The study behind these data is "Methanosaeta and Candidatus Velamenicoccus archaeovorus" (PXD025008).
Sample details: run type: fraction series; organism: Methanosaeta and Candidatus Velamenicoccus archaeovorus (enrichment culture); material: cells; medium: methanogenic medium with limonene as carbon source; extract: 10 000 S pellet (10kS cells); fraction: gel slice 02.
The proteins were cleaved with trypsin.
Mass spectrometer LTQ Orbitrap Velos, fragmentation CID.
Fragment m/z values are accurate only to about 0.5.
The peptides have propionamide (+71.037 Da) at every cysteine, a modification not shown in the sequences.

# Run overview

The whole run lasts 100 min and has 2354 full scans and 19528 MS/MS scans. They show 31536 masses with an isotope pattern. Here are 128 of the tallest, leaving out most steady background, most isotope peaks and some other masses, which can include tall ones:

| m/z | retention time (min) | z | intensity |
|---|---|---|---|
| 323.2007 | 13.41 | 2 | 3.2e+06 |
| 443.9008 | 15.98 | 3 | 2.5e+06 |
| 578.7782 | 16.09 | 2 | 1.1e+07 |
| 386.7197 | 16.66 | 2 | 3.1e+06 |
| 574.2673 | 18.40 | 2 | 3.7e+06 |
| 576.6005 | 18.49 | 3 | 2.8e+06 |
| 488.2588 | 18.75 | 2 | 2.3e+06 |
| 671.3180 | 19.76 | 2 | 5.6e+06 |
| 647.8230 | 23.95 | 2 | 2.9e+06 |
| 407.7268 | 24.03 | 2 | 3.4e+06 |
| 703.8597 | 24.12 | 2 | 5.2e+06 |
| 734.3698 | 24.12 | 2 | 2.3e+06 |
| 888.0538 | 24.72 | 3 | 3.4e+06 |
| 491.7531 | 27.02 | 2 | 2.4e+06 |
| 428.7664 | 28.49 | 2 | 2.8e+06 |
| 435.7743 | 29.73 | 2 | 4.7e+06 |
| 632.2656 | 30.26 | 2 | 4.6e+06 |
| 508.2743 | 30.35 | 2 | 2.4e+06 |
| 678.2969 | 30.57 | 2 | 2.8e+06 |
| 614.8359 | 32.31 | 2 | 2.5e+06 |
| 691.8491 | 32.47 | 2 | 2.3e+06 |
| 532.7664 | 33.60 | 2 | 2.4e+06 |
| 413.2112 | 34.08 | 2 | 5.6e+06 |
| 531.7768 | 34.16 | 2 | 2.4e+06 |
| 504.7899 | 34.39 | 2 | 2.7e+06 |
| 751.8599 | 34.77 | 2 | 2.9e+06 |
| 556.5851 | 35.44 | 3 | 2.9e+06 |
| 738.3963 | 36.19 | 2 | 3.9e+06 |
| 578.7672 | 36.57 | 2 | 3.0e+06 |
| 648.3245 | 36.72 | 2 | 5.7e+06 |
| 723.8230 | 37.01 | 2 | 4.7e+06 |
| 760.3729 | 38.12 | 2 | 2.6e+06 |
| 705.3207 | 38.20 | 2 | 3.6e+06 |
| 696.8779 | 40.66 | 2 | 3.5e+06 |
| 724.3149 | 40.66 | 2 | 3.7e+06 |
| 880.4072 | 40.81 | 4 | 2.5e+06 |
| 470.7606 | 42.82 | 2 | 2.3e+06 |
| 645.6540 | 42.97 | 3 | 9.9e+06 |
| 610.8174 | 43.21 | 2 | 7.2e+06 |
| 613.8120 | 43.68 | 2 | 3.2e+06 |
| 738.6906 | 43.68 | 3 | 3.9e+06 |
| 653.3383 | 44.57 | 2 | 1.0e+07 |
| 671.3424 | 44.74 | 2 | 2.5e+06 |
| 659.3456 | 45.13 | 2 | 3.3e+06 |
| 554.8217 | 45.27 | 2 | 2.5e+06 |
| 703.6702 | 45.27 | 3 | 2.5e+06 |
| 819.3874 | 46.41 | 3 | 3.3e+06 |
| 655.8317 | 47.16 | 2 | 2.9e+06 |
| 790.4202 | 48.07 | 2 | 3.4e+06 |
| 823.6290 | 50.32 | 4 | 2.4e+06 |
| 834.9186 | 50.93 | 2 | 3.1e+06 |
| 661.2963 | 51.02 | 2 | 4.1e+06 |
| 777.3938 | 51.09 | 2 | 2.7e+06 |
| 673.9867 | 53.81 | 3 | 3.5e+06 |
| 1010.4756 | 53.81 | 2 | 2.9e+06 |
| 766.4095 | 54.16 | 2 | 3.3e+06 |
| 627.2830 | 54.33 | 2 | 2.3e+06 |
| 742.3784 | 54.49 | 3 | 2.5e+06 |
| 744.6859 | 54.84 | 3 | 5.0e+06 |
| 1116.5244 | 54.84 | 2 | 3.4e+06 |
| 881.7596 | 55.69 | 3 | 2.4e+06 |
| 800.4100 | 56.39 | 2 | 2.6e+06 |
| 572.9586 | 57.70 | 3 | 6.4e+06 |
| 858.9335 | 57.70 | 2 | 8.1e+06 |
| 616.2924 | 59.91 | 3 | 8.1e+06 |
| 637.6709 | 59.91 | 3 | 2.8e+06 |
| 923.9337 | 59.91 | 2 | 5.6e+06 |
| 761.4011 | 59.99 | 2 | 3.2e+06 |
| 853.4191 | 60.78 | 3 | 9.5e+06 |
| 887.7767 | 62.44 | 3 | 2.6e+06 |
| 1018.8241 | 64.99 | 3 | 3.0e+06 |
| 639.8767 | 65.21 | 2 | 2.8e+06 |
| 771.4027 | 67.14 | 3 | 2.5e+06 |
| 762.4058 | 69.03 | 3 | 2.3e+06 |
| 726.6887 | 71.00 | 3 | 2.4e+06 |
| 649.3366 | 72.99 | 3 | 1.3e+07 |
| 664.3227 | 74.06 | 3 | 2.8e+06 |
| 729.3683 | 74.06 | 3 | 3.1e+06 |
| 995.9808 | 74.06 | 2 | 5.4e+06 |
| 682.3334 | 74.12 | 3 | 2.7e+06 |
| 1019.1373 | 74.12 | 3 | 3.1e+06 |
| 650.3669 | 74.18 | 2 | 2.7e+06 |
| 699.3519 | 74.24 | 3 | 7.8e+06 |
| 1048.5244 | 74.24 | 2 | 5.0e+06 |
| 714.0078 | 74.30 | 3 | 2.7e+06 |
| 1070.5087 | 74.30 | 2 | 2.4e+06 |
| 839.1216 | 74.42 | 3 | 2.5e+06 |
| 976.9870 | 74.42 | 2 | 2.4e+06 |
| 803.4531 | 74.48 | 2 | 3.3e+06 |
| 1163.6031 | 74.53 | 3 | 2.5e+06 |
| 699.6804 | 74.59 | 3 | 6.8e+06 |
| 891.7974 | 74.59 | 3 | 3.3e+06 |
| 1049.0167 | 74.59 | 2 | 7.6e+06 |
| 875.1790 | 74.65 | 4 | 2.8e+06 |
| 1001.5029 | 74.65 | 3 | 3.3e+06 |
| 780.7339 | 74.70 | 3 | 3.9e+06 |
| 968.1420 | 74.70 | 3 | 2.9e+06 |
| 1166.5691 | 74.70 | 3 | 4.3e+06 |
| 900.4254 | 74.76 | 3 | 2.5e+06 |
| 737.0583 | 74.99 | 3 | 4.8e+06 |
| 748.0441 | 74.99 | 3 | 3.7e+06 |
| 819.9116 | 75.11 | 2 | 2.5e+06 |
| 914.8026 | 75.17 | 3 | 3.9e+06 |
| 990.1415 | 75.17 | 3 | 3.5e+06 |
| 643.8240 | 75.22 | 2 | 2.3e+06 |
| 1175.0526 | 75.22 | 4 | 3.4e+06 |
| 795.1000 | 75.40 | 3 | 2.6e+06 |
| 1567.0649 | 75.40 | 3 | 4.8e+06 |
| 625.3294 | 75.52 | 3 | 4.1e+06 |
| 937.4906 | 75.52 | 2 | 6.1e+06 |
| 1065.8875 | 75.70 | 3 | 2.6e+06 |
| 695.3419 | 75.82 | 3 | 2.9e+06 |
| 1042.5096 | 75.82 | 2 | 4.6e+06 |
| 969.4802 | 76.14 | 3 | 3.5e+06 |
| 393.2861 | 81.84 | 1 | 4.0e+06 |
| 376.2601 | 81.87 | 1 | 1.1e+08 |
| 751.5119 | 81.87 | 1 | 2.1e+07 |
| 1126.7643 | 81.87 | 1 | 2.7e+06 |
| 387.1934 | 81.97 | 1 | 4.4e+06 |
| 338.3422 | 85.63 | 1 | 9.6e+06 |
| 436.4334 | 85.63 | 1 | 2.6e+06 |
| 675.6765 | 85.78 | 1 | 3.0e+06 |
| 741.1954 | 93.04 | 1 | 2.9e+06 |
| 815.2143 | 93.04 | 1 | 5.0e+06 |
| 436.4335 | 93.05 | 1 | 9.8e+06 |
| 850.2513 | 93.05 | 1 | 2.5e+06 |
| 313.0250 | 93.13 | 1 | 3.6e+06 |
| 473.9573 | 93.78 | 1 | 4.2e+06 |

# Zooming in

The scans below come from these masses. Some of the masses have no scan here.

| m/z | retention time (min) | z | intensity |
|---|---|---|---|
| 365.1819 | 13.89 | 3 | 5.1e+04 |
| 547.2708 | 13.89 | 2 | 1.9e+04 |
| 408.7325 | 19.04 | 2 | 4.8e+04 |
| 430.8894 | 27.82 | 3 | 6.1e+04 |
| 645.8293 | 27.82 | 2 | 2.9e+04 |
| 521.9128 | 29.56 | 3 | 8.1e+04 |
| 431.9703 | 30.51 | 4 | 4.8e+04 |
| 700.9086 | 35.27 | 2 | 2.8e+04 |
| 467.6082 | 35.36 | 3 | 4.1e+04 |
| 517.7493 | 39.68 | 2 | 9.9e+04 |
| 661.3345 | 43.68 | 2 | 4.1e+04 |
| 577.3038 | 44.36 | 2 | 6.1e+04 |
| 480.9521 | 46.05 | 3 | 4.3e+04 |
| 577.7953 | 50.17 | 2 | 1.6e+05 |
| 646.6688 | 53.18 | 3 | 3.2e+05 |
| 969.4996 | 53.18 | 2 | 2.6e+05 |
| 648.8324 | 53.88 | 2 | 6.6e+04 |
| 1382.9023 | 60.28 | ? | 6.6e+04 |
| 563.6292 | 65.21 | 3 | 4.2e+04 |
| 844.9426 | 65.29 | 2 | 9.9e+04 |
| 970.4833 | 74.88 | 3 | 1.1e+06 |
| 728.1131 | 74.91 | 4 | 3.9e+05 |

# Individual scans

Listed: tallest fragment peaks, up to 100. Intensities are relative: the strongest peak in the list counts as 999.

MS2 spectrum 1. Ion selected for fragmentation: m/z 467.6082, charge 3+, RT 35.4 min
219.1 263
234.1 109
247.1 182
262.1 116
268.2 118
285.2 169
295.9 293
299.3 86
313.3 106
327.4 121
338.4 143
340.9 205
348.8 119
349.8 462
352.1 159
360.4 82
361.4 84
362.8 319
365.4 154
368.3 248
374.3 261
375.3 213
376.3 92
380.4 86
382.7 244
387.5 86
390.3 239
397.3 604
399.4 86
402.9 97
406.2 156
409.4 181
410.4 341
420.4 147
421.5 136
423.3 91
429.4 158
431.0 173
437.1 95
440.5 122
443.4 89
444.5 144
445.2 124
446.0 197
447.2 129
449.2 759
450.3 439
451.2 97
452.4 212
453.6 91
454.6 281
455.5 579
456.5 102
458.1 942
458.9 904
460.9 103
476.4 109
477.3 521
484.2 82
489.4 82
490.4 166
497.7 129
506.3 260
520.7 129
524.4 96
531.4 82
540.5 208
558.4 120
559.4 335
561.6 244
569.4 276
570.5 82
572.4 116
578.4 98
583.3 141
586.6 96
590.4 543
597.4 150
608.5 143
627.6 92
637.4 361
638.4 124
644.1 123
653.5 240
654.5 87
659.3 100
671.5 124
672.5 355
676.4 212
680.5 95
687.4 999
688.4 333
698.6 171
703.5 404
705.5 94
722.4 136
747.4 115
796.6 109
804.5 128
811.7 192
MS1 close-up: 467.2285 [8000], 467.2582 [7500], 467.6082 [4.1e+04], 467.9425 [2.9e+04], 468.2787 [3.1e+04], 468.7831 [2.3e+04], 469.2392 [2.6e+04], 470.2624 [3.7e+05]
Peptide candidates:
1. KLQNITLLSGGEK, probability 99%
Peak labels: 590.4: y6 | 477.3: y5 | 349.8: b6²⁺ | 703.5: y7 | 295.9: y6²⁺ | 390.3: y4 | 811.7: b7 | 698.6: b6 | 597.4: b5 | 804.5: y8 | 402.9: y8²⁺

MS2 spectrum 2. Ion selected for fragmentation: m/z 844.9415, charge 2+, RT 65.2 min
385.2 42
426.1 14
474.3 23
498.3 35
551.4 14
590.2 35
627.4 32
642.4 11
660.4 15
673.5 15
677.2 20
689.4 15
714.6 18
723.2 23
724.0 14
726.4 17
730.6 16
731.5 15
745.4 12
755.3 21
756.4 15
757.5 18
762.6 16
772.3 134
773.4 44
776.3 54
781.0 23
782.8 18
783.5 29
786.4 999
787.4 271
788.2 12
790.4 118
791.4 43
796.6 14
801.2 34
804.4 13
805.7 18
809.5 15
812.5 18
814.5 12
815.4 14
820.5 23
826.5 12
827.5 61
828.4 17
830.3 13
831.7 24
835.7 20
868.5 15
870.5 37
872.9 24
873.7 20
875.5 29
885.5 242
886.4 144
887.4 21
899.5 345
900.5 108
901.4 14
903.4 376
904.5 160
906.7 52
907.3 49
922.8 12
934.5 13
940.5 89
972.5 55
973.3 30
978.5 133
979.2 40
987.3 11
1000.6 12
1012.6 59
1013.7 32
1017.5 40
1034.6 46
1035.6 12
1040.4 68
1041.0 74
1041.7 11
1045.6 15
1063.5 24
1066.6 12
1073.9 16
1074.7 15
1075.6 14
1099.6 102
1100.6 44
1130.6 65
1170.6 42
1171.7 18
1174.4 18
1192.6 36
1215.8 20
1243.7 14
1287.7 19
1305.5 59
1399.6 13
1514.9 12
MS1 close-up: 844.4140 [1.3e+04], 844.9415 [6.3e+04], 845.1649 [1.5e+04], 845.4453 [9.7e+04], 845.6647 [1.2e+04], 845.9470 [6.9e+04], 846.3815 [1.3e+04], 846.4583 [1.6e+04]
Peptide candidates:
1. GWFQASLIPSQAIDR, probability 99%
Peak labels: 786.4: y7 | 903.4: b8 | 899.5: y8 | 787.4: y7 M+1 | 885.5: b8-H2O | 904.5: b8 M+1 | 772.3: b7-H2O | 790.4: b7 | 900.5: y8 M+1 | 1099.6: y10 | 1012.6: y9 | 972.5: a9 | 1100.6: y10 M+1 | 791.4: b7 M+1 | 1170.6: y11 | 590.2: b5 | 1013.7: y9 M+1 | 875.5: a8 | 474.3: y4 | 677.2: b6 | 1171.7: y11 M+1

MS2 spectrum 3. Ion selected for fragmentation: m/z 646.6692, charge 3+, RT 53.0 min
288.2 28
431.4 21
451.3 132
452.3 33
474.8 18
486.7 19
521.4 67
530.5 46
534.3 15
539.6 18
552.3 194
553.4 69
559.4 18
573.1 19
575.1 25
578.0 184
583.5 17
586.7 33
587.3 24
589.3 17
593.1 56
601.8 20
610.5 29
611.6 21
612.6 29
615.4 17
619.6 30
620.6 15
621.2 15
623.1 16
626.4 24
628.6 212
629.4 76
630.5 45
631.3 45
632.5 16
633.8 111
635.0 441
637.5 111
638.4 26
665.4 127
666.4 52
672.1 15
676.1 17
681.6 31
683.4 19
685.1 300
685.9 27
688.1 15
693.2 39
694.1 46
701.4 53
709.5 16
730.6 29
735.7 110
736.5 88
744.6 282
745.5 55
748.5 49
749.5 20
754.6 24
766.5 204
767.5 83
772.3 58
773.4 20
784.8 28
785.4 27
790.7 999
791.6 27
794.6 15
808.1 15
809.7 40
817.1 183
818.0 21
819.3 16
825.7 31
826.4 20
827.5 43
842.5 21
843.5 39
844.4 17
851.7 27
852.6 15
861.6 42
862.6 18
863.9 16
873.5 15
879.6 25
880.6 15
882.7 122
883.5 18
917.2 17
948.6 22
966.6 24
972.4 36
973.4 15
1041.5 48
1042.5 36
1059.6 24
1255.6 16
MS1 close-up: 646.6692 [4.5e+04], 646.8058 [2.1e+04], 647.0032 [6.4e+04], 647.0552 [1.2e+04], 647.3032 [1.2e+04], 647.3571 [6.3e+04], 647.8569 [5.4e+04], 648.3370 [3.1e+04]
Peptide candidates:
1. SGGTQQAAAAESLTLTYIR, probability 99%
Peak labels: 685.1: b15-H2O²⁺ | 744.6: b16²⁺ | 628.6: b14-H2O²⁺ | 766.5: y6 | 552.3: y4 | 578.0: b13-H2O²⁺ | 817.1: b17-H2O²⁺ | 451.3: y3 | 665.4: y5 | 882.7: b18²⁺ | 637.5: b14²⁺ | 767.5: y6 M+1 | 553.4: y4 M+1 | 772.3: b9 | 701.4: b8 | 666.4: y5 M+1 | 748.5: y6-H2O | 1041.5: b12-H2O | 843.5: b10 | 972.4: b11 | 452.3: y3 M+1 | 288.2: y2 | 879.6: y7 | 754.6: y14²⁺ | 1059.6: b12 | 966.6: y8 | 948.6: y8-H2O | 773.4: b9 M+1 | 749.5: y6-H2O M+1 | 844.4: b10 M+1 | 973.4: b11 M+1 | 880.6: y7 M+1

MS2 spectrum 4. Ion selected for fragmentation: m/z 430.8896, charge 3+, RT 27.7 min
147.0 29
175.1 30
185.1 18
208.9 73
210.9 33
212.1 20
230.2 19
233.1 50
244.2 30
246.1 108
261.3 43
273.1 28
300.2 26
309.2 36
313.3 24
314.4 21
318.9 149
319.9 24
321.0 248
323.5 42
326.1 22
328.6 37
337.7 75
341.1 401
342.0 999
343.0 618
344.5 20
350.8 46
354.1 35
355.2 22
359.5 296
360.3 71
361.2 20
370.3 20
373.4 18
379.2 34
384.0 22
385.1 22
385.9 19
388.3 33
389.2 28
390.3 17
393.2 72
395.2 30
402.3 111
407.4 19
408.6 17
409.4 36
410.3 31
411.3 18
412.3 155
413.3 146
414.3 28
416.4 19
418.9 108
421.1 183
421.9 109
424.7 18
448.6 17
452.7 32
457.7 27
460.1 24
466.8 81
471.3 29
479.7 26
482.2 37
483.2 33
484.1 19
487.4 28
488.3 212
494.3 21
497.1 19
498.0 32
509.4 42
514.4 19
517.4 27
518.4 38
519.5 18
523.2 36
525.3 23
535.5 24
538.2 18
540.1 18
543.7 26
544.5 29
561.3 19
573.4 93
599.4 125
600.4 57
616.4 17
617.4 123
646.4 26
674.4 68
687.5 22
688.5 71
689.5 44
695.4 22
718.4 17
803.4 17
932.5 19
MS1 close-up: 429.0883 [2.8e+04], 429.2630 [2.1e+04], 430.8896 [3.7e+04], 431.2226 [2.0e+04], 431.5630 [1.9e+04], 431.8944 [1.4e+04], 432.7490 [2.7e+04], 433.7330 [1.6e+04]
Peptide candidates:
1. SKEDITEEIAR, probability 99%
Peak labels: 359.5: y3 or y6²⁺ | 488.3: y4 | 599.4: y5-H2O | 617.4: y5 | 402.3: b7²⁺ or y10³⁺ | 246.1: y2 | 573.4: b5 | 466.8: b8²⁺ | 337.7: b6²⁺ | 674.4: b6 | 600.4: y5-H2O M+1 | 309.2: y5²⁺ | 175.1: y1 | 471.3: y4-NH3 | 932.5: b8 | 803.4: b7

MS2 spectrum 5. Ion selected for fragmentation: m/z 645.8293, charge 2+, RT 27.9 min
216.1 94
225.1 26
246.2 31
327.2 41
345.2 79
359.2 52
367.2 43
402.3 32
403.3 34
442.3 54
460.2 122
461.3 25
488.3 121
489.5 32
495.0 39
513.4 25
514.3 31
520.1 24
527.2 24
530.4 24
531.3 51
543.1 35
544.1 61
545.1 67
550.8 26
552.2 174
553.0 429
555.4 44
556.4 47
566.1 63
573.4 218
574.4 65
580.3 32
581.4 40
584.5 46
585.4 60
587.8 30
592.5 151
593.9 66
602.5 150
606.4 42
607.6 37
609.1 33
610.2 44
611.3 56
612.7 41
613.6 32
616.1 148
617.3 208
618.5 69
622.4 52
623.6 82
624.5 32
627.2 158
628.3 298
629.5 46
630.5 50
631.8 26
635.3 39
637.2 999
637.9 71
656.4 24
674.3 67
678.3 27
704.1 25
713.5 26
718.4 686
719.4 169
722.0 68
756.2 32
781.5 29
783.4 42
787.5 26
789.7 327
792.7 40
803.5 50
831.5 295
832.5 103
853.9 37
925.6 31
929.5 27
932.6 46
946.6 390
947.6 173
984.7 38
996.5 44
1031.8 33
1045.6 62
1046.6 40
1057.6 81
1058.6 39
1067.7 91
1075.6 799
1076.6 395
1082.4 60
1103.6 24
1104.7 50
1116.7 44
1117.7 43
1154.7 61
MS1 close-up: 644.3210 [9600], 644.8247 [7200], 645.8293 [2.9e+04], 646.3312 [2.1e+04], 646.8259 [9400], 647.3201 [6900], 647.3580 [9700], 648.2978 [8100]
The same neutral mass as scan 4, in a different charge state and at about the same time. Recurring here: that scan's b5, b6, b7, b8, y2, y4 and y5.
Peptide candidates:
1. SKEDITEEIAR, probability 99%
Peak labels: 637.2: parent-H2O²⁺ | 1075.6: y9 | 718.4: y6 | 1076.6: y9 M+1 | 946.6: y8 | 831.5: y7 | 573.4: b5 | 617.3: y5 | 947.6: y8 M+1 | 719.4: y6 M+1 | 602.5: y10²⁺ | 460.2: b4 | 488.3: y4 | 832.5: y7 M+1 | 216.1: b2 | 1057.6: y9-H2O | 345.2: b3 | 618.5: y5 M+1 | 674.3: b6 | 574.4: b5 M+1 | 1045.6: b9 | 442.3: b4-H2O | 359.2: y3 | 803.5: b7 | 932.6: b8 | 1116.7: b10 | 555.4: b5-H2O | 327.2: b3-H2O | 1046.6: b9 M+1 | 489.5: y4 M+1 | 246.2: y2 | 929.5: y8-NH3 | 461.3: b4 M+1 | 656.4: b6-H2O

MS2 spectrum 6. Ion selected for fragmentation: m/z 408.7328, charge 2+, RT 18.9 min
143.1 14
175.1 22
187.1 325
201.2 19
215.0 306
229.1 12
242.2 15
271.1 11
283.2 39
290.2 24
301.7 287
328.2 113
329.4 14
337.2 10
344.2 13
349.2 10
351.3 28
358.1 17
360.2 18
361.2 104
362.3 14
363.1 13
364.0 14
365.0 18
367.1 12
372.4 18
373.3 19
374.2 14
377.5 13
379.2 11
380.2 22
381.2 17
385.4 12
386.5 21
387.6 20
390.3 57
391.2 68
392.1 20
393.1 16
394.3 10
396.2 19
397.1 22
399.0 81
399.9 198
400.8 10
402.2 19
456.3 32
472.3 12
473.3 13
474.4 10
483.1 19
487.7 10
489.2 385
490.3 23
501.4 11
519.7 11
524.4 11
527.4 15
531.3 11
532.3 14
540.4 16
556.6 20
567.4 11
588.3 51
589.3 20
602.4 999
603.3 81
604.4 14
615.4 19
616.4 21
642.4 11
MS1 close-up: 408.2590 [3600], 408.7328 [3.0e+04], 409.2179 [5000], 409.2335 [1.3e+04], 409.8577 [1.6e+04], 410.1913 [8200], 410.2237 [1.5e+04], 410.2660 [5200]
Peptide candidates:
1. TLIQADR, probability 99%
Peak labels: 602.4: y5 | 489.2: y4 | 187.1: a2 | 215.0: b2 | 301.7: y5²⁺ | 399.9: parent-H2O²⁺ | 328.2: b3 | 361.2: y3 | 603.3: y5 M+1 | 456.3: b4 | 290.2: y2 | 490.3: y4 M+1 | 175.1: y1 | 362.3: y3 M+1

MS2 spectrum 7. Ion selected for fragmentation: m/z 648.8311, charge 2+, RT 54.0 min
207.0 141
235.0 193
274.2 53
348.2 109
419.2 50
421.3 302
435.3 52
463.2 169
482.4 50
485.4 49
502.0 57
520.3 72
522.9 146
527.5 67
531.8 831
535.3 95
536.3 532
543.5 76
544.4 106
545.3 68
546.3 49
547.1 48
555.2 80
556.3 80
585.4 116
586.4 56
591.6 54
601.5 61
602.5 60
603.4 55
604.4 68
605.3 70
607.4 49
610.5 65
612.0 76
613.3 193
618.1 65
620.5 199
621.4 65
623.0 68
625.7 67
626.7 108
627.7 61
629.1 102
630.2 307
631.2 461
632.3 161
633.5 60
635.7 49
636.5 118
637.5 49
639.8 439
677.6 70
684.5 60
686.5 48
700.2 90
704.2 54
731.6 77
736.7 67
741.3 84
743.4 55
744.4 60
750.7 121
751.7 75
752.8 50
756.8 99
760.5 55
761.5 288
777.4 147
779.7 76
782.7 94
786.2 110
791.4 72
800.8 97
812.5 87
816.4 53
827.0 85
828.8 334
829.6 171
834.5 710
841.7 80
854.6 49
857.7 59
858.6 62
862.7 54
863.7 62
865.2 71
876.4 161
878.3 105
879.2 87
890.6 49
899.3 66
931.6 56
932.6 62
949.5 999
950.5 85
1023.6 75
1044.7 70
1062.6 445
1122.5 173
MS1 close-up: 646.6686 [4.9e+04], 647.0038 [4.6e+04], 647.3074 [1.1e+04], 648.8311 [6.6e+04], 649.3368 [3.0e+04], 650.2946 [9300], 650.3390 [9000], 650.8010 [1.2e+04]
Peptide candidates:
1. AYLDGQIDFVR, probability 99%
Peak labels: 949.5: y8 | 531.8: y9²⁺ | 834.5: y7 | 536.3: y4 | 1062.6: y9 | 639.8: parent-H2O²⁺ | 630.2: b6-H2O | 421.3: y3 | 761.5: b7 | 613.3: y10²⁺ | 235.0: b2 | 1122.5: b10 | 463.2: b4 | 876.4: b8 | 777.4: y6 | 522.9: y9-H2O²⁺ | 207.0: a2 | 348.2: b3 | 950.5: y8 M+1 | 1023.6: b9 | 520.3: b5 | 932.6: y8-NH3 | 744.4: b7-NH3 | 743.4: b7-H2O | 816.4: y7-H2O | 274.2: y2 | 435.3: a4

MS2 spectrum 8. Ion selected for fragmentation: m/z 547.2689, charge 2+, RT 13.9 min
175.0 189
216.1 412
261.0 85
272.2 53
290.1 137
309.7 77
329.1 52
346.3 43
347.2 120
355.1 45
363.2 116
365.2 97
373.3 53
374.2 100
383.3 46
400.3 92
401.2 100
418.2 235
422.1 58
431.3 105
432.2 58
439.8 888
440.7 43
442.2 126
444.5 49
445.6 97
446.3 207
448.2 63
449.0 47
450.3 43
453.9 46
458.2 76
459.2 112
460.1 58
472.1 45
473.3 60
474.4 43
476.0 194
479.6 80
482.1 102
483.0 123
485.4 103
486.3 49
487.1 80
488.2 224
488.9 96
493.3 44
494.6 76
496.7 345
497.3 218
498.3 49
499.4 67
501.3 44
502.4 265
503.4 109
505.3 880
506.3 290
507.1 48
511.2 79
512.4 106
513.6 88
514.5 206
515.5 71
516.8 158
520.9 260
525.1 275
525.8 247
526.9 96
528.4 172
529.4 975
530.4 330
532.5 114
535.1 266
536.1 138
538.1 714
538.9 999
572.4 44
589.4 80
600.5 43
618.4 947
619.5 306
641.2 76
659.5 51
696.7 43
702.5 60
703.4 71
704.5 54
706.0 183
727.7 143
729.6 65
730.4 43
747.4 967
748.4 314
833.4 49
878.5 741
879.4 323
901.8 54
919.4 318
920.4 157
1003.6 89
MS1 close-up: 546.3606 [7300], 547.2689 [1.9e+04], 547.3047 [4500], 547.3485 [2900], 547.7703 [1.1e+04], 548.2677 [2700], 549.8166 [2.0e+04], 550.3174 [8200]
Peptide candidates:
1. TNMELSKDR, probability 99%
Peak labels: 747.4: y6 | 618.4: y5 | 439.8: y7²⁺ | 505.3: y4 | 878.5: y7 | 538.1: parent-H2O²⁺ | 216.1: b2 | 496.7: y8²⁺ | 879.4: y7 M+1 | 919.4: b8 | 748.4: y6 M+1 | 619.5: y5 M+1 | 506.3: y4 M+1 | 418.2: y3 | 476.0: b4 | 175.0: y1 | 920.4: b8 M+1 | 290.1: y2 | 347.2: b3 | 459.2: b4-NH3 | 374.2: y6²⁺ | 401.2: y3-NH3 | 589.4: b5 | 309.7: y5²⁺ | 458.2: b4-H2O | 448.2: a4 | 272.2: y2-H2O | 329.1: b3-H2O

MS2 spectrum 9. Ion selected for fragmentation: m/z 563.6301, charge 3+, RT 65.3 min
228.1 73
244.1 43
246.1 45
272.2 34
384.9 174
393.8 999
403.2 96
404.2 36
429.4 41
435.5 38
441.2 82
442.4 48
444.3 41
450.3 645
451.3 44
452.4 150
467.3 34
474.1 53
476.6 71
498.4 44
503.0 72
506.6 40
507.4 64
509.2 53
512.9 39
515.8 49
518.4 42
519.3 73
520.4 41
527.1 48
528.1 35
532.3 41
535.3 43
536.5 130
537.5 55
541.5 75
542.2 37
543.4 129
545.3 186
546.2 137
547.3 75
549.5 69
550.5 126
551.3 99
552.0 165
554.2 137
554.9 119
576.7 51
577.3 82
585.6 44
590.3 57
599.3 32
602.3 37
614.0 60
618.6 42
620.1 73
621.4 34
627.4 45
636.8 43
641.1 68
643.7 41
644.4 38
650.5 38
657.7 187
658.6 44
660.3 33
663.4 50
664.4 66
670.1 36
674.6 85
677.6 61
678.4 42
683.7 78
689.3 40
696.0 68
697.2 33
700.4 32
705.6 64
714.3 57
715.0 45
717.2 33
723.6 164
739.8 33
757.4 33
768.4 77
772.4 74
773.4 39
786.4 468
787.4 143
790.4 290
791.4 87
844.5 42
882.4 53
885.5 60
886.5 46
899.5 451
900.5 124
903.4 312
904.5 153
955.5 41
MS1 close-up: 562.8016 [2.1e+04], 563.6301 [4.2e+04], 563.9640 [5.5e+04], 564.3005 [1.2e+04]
Same neutral mass as scan 2, at another charge and at about the same time. Shared peaks include scan 2's b5, b7, b8, y7 and y8.
Peptide candidates:
1. GWFQASLIPSQAIDR, probability 99%
Peak labels: 393.8: y7²⁺ | 450.3: y8²⁺ | 786.4: y7 | 899.5: y8 | 903.4: b8 | 790.4: b7 | 384.9: y7-H2O²⁺ | 723.6: y13²⁺ | 904.5: b8 M+1 | 452.4: b8²⁺ | 787.4: y7 M+1 | 550.5: y10²⁺ | 900.5: y8 M+1 | 403.2: y3 | 791.4: b7 M+1 | 441.2: y8-H2O²⁺ | 519.3: b4 | 590.3: b5 | 244.1: b2 | 689.3: y6 | 602.3: y5 | 404.2: y3 M+1

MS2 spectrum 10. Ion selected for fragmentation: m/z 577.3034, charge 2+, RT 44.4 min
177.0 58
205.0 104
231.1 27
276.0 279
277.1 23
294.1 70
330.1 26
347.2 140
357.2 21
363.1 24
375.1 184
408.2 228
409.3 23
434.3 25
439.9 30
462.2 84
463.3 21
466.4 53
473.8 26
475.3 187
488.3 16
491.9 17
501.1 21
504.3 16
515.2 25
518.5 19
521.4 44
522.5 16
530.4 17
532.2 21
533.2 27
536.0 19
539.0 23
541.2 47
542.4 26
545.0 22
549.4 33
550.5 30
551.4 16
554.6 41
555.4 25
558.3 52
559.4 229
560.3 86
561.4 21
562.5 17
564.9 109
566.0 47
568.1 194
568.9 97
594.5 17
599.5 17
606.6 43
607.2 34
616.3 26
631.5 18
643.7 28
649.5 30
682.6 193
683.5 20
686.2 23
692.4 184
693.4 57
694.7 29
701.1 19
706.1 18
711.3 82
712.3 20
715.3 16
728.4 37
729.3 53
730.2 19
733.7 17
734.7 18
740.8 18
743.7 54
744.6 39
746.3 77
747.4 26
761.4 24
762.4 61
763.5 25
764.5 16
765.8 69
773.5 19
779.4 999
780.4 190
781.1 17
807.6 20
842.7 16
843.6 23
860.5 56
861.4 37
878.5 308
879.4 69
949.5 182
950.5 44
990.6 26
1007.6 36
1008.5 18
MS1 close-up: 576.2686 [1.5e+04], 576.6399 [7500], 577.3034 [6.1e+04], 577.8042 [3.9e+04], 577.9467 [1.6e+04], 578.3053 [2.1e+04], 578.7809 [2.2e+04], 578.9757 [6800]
Peptide candidates:
1. GFAVSNGINFK, probability 99%
Peak labels: 779.4: y7 | 878.5: y8 | 276.0: b3 | 408.2: y3 | 568.1: parent-H2O²⁺ | 780.4: y7 M+1 | 475.3: y9²⁺ | 375.1: b4 | 692.4: y6 | 949.5: y9 | 347.2: a4 | 205.0: b2 | 462.2: b5 | 746.3: b8 | 294.1: y2 | 879.4: y8 M+1 | 762.4: y7-NH3 | 177.0: a2 | 693.4: y6 M+1 | 729.3: b8-NH3 | 558.3: b6-H2O | 521.4: y4 | 950.5: y9 M+1 | 728.4: b8-H2O | 1007.6: b10 | 747.4: b8 M+1 | 763.5: y7-NH3 M+1 | 761.4: y7-H2O | 409.3: y3 M+1 | 463.3: b5 M+1 | 730.2: b8-NH3 M+1 | 1008.5: b10 M+1 | 522.5: y4 M+1

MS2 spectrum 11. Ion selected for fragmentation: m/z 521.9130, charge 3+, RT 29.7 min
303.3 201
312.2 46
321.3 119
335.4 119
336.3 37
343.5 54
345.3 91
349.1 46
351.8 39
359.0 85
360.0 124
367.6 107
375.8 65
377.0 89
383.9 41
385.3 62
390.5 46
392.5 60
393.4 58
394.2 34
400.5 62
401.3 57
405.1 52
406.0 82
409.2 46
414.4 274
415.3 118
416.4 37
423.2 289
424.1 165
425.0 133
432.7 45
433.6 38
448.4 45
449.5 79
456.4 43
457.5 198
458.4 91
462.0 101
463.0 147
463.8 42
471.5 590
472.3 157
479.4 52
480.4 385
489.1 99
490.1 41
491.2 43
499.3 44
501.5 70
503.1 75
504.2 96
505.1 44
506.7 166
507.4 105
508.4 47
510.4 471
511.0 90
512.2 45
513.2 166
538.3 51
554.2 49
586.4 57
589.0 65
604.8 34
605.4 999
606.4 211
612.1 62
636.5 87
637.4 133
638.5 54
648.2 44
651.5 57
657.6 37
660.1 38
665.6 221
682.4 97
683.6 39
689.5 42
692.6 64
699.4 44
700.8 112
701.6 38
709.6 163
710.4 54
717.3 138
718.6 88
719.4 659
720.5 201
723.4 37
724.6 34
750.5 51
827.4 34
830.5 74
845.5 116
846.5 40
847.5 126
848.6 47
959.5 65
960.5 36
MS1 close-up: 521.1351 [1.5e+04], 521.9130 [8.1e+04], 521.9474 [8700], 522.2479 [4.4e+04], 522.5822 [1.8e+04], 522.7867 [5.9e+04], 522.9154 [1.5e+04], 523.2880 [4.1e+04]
Peptide candidates:
1. YSHTPMQNPDFVK, probability 99%
Peak labels: 605.4: y5 | 719.4: y6 | 471.5: b8-H2O²⁺ | 480.4: b8²⁺ | 423.2: b7²⁺ | 414.4: b7-H2O²⁺ | 606.4: y5 M+1 | 720.5: y6 M+1 | 303.3: y5²⁺ | 709.6: b12²⁺ | 717.3: b6 | 847.5: y7 | 845.5: b7 | 489.1: b4 | 959.5: b8 | 848.6: y7 M+1 | 846.5: b7 M+1 | 960.5: b8 M+1

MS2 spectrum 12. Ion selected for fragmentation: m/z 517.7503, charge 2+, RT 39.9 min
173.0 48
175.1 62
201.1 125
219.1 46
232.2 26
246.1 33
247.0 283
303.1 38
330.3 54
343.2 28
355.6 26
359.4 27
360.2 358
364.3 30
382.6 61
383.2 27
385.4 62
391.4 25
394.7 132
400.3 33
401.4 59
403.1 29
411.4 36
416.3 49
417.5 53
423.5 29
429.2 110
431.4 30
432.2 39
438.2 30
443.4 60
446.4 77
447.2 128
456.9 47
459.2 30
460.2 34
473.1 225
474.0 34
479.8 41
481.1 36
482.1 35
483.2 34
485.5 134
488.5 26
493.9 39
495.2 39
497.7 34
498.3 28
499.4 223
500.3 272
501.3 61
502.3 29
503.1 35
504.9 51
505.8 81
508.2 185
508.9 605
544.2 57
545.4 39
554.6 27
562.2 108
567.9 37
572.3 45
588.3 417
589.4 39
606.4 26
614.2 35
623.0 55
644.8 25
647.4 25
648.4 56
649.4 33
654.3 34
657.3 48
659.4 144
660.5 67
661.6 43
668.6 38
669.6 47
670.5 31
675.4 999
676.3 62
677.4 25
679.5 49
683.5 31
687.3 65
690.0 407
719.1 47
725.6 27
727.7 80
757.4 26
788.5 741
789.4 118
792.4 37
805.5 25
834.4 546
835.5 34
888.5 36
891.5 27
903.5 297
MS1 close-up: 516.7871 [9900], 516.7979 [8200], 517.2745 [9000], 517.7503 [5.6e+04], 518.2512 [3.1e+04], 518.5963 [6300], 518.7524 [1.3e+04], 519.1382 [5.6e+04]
Peptide candidates:
1. MDLSDINAR, probability 99%
Peak labels: 675.4: y6 | 788.5: y7 | 508.9: parent-H2O²⁺ | 588.3: y5 | 360.2: y3 or b3 | 903.5: y8 | 247.0: b2 | 394.7: y7²⁺ | 447.2: b4 | 789.4: b7 | 429.2: b4-H2O | 562.2: b5 | 676.3: y6 M+1 | 175.1: y1 | 544.2: b5-H2O | 219.1: a2 | 589.4: y5 M+1 | 246.1: y2

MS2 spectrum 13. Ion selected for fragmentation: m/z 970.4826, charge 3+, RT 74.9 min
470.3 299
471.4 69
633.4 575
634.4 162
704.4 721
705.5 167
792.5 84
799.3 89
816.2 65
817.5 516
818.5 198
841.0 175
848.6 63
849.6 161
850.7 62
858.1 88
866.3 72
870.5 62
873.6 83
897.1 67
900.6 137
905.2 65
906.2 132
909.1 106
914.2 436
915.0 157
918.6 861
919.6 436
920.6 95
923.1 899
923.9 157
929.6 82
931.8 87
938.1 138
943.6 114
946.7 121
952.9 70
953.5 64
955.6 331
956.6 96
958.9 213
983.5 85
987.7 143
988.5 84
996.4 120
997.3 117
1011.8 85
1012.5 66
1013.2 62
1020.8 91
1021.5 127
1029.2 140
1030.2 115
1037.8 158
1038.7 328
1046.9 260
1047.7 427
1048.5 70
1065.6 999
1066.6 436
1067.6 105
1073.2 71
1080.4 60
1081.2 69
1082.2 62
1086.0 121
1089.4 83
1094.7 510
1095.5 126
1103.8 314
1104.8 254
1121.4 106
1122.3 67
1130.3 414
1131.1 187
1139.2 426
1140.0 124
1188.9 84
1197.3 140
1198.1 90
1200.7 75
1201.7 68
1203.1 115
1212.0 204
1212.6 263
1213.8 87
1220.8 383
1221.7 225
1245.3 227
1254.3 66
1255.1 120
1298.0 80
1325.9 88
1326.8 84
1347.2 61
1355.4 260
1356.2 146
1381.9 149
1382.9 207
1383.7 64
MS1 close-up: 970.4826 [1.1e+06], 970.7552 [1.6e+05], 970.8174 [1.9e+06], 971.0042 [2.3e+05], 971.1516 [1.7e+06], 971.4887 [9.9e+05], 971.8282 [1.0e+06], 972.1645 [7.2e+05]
Peptide candidates:
1. VTDSNWLAIHDESDNFFTIAYPILK, probability 99%
Peak labels: 1065.6: y9 | 923.1: b16²⁺ | 918.6: y8 | 704.4: y6 | 633.4: y5 | 817.5: y7 | 1094.7: b19-H2O²⁺ | 919.6: y8 M+1 | 1066.6: y9 M+1 | 1047.7: y18²⁺ | 1139.2: b20²⁺ | 1220.8: b21²⁺ | 955.6: y16²⁺ | 1103.8: b19²⁺ or y19²⁺ | 470.3: y4 | 1212.6: y10 | 1355.4: y23²⁺ | 818.5: y7 M+1 | 705.5: y6 M+1 | 634.4: y5 M+1 | 849.6: b15²⁺ | 1197.3: y20²⁺ | 900.6: y8-H2O | 996.4: b17²⁺ | 799.3: b7-NH3 | 1325.9: b23²⁺ | 1213.8: y10 M+1 | 983.5: b9-NH3 | 792.5: b14²⁺ | 1298.0: y22²⁺ | 471.4: y4 M+1 | 1012.5: y17²⁺ | 1254.3: y21²⁺

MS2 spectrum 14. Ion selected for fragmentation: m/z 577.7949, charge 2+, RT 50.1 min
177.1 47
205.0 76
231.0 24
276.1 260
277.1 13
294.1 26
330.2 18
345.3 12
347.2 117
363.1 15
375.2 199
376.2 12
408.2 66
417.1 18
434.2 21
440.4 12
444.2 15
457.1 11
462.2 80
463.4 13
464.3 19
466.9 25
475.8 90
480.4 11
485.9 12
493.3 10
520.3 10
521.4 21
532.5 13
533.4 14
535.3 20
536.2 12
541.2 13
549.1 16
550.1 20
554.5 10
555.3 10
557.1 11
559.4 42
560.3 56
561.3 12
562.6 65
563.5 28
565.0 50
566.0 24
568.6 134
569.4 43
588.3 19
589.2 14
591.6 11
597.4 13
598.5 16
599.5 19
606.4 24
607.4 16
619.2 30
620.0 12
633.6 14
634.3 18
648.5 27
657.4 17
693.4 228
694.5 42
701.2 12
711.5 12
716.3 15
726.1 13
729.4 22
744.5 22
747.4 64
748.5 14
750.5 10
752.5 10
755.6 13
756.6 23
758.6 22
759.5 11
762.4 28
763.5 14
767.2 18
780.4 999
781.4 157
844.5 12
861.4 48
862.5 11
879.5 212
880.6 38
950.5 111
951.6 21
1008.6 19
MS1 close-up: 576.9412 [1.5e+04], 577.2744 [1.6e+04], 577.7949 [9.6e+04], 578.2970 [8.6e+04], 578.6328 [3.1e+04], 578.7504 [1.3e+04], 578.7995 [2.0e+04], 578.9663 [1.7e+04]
Against scan 10, the neutral mass is about 0.98 Da heavier. Shared peaks include that scan's b2, b3, b4, b5, y2, y3 and y4.
Peptide candidates:
1. GFAVSN(deam)GINFK, probability 98%
Peak labels: 780.4: y7 | 276.1: b3 | 693.4: y6 | 879.5: y8 | 375.2: b4 | 781.4: y7 M+1 | 568.6: parent-H2O²⁺ | 347.2: a4 or y6²⁺ | 950.5: y9 | 475.8: y9²⁺ | 462.2: b5 | 205.0: b2 | 408.2: y3 | 747.4: b8 | 861.4: b9 | 177.1: a2 | 559.4: b6-H2O | 694.5: y6 M+1 | 880.6: y8 M+1 | 762.4: y7-H2O | 294.1: y2 | 606.4: a7 | 729.4: b8-H2O | 521.4: y4 | 951.6: y9 M+1 | 434.2: a5 | 763.5: y7-H2O M+1 | 748.5: b8 M+1 | 463.4: b5 M+1 | 376.2: b4 M+1 | 862.5: b9 M+1

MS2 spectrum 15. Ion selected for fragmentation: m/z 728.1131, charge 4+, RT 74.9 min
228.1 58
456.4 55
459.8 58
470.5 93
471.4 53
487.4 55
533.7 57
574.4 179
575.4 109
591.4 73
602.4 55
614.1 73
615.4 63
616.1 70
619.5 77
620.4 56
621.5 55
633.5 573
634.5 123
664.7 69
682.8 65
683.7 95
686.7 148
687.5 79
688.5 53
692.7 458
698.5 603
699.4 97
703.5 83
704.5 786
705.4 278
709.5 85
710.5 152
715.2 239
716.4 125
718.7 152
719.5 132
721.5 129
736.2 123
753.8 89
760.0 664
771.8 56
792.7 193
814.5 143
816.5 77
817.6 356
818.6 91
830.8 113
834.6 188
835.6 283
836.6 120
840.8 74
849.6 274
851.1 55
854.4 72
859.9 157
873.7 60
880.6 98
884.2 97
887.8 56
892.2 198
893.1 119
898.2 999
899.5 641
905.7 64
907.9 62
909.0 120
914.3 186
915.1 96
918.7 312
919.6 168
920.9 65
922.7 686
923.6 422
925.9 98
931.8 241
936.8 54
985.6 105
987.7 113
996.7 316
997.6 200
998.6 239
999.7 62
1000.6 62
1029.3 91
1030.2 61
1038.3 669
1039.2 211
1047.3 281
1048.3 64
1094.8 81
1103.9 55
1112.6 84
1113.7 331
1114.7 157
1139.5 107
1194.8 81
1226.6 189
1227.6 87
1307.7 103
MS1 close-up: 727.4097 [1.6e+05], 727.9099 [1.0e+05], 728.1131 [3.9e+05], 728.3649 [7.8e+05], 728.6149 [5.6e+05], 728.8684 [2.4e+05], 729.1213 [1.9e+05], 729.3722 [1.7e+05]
Same neutral mass as scan 13, at another charge and at about the same time. Recurring here: scan 13's b16²⁺, b17²⁺, b20²⁺, y4, y5, y6, y7 and y8.
Peptide candidates:
1. VTDSNWLAIHDESDNFFTIAYPILK, probability 99%
Peak labels: 704.5: y6 | 922.7: b16²⁺ | 1038.3: b18-H2O²⁺ | 633.5: y5 | 817.6: y7 | 996.7: b17²⁺ | 918.7: y8 | 1047.3: b18²⁺ | 705.4: y6 M+1 | 849.6: b15²⁺ | 919.6: y8 M+1 | 721.5: y12²⁺ | 634.5: y5 M+1 | 987.7: b17-H2O²⁺ | 1139.5: b20²⁺ | 470.5: y4 | 818.6: y7 M+1 | 703.5: b6 | 1194.8: y10-H2O | 816.5: b7 | 615.4: y5-H2O

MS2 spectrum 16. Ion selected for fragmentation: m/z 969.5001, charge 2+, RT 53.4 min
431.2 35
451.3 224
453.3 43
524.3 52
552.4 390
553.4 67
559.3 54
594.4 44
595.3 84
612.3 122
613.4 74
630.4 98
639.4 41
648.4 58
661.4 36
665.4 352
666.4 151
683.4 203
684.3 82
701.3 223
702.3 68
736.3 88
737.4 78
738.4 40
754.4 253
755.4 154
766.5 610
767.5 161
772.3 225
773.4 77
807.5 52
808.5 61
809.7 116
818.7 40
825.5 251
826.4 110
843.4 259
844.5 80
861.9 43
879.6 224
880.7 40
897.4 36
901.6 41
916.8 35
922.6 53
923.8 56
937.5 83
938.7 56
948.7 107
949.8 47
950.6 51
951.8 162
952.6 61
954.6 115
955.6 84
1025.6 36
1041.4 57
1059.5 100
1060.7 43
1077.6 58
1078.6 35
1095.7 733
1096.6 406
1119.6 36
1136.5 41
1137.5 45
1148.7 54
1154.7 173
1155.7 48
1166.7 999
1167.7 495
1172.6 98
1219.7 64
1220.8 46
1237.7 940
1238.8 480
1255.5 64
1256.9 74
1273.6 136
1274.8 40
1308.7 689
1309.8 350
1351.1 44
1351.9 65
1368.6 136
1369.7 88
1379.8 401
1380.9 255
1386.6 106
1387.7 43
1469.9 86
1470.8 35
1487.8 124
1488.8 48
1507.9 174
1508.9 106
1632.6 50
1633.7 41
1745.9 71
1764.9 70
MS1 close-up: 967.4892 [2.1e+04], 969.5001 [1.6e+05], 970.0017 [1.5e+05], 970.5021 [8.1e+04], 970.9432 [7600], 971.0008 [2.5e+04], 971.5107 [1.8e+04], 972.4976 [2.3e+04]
The same neutral mass as scan 3, at another charge and at about the same time. Recurring here: that scan's b9, b10, b12, y3, y4, y5, y6 and y7.
Peptide candidates:
1. SGGTQQAAAAESLTLTYIR, probability 99%
Peak labels: 1166.7: y10 | 1237.7: y11 | 1095.7: y9 | 1308.7: y12 | 766.5: y6 | 1167.7: y10 M+1 | 1238.8: y11 M+1 | 1096.6: y9 M+1 | 1379.8: y13 | 552.4: y4 | 665.4: y5 | 1309.8: y12 M+1 | 843.4: b10 | 1380.9: y13 M+1 | 754.4: b9-H2O | 825.5: b10-H2O | 772.3: b9 | 451.3: y3 | 879.6: y7 | 701.3: b8 | 683.4: b8-H2O | 1507.9: y14 | 767.5: y6 M+1 | 666.4: y5 M+1 | 1273.6: b14 | 1368.6: b15-H2O | 1487.8: b16 | 612.3: b7-H2O | 809.7: y15-H2O²⁺ | 1386.6: b15 | 1508.9: y14 M+1 | 1059.5: b12 | 630.4: b7 | 1172.6: b13 | 1369.7: b15-H2O M+1 | 844.5: b10 M+1 | 773.4: b9 M+1 | 1745.9: b18-H2O | 702.3: b8 M+1 | 553.4: y4 M+1 | 1219.7: y11-H2O | 648.4: y5-NH3 | 1077.6: y9-H2O | 1041.4: b12-H2O | 559.3: b6 | 1148.7: y10-H2O | 1488.8: b16 M+1 | 1060.7: b12 M+1 | 1387.7: b15 M+1 | 880.7: y7 M+1 | 1274.8: b14 M+1 | 431.2: b5

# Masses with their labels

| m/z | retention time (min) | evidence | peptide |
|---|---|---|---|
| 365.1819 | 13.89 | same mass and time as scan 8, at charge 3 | TNMELSKDR |
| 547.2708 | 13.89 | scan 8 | TNMELSKDR |
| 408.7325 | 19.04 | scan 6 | TLIQADR |
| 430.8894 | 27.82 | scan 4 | SKEDITEEIAR |
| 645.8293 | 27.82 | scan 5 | SKEDITEEIAR |
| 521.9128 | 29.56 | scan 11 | YSHTPMQNPDFVK |
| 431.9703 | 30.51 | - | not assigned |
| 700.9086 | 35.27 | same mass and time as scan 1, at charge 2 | KLQNITLLSGGEK |
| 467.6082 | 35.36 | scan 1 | KLQNITLLSGGEK |
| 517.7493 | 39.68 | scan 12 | MDLSDINAR |
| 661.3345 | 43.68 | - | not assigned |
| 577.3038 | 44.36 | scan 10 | GFAVSNGINFK |
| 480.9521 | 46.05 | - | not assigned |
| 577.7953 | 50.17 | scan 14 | GFAVSN(deam)GINFK |
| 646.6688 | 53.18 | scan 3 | SGGTQQAAAAESLTLTYIR |
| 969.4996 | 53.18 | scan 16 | SGGTQQAAAAESLTLTYIR |
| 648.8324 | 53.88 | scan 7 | AYLDGQIDFVR |
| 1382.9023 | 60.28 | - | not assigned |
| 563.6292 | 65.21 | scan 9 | GWFQASLIPSQAIDR |
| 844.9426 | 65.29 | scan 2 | GWFQASLIPSQAIDR |
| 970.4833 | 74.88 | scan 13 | VTDSNWLAIHDESDNFFTIAYPILK |
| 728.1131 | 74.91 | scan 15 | VTDSNWLAIHDESDNFFTIAYPILK |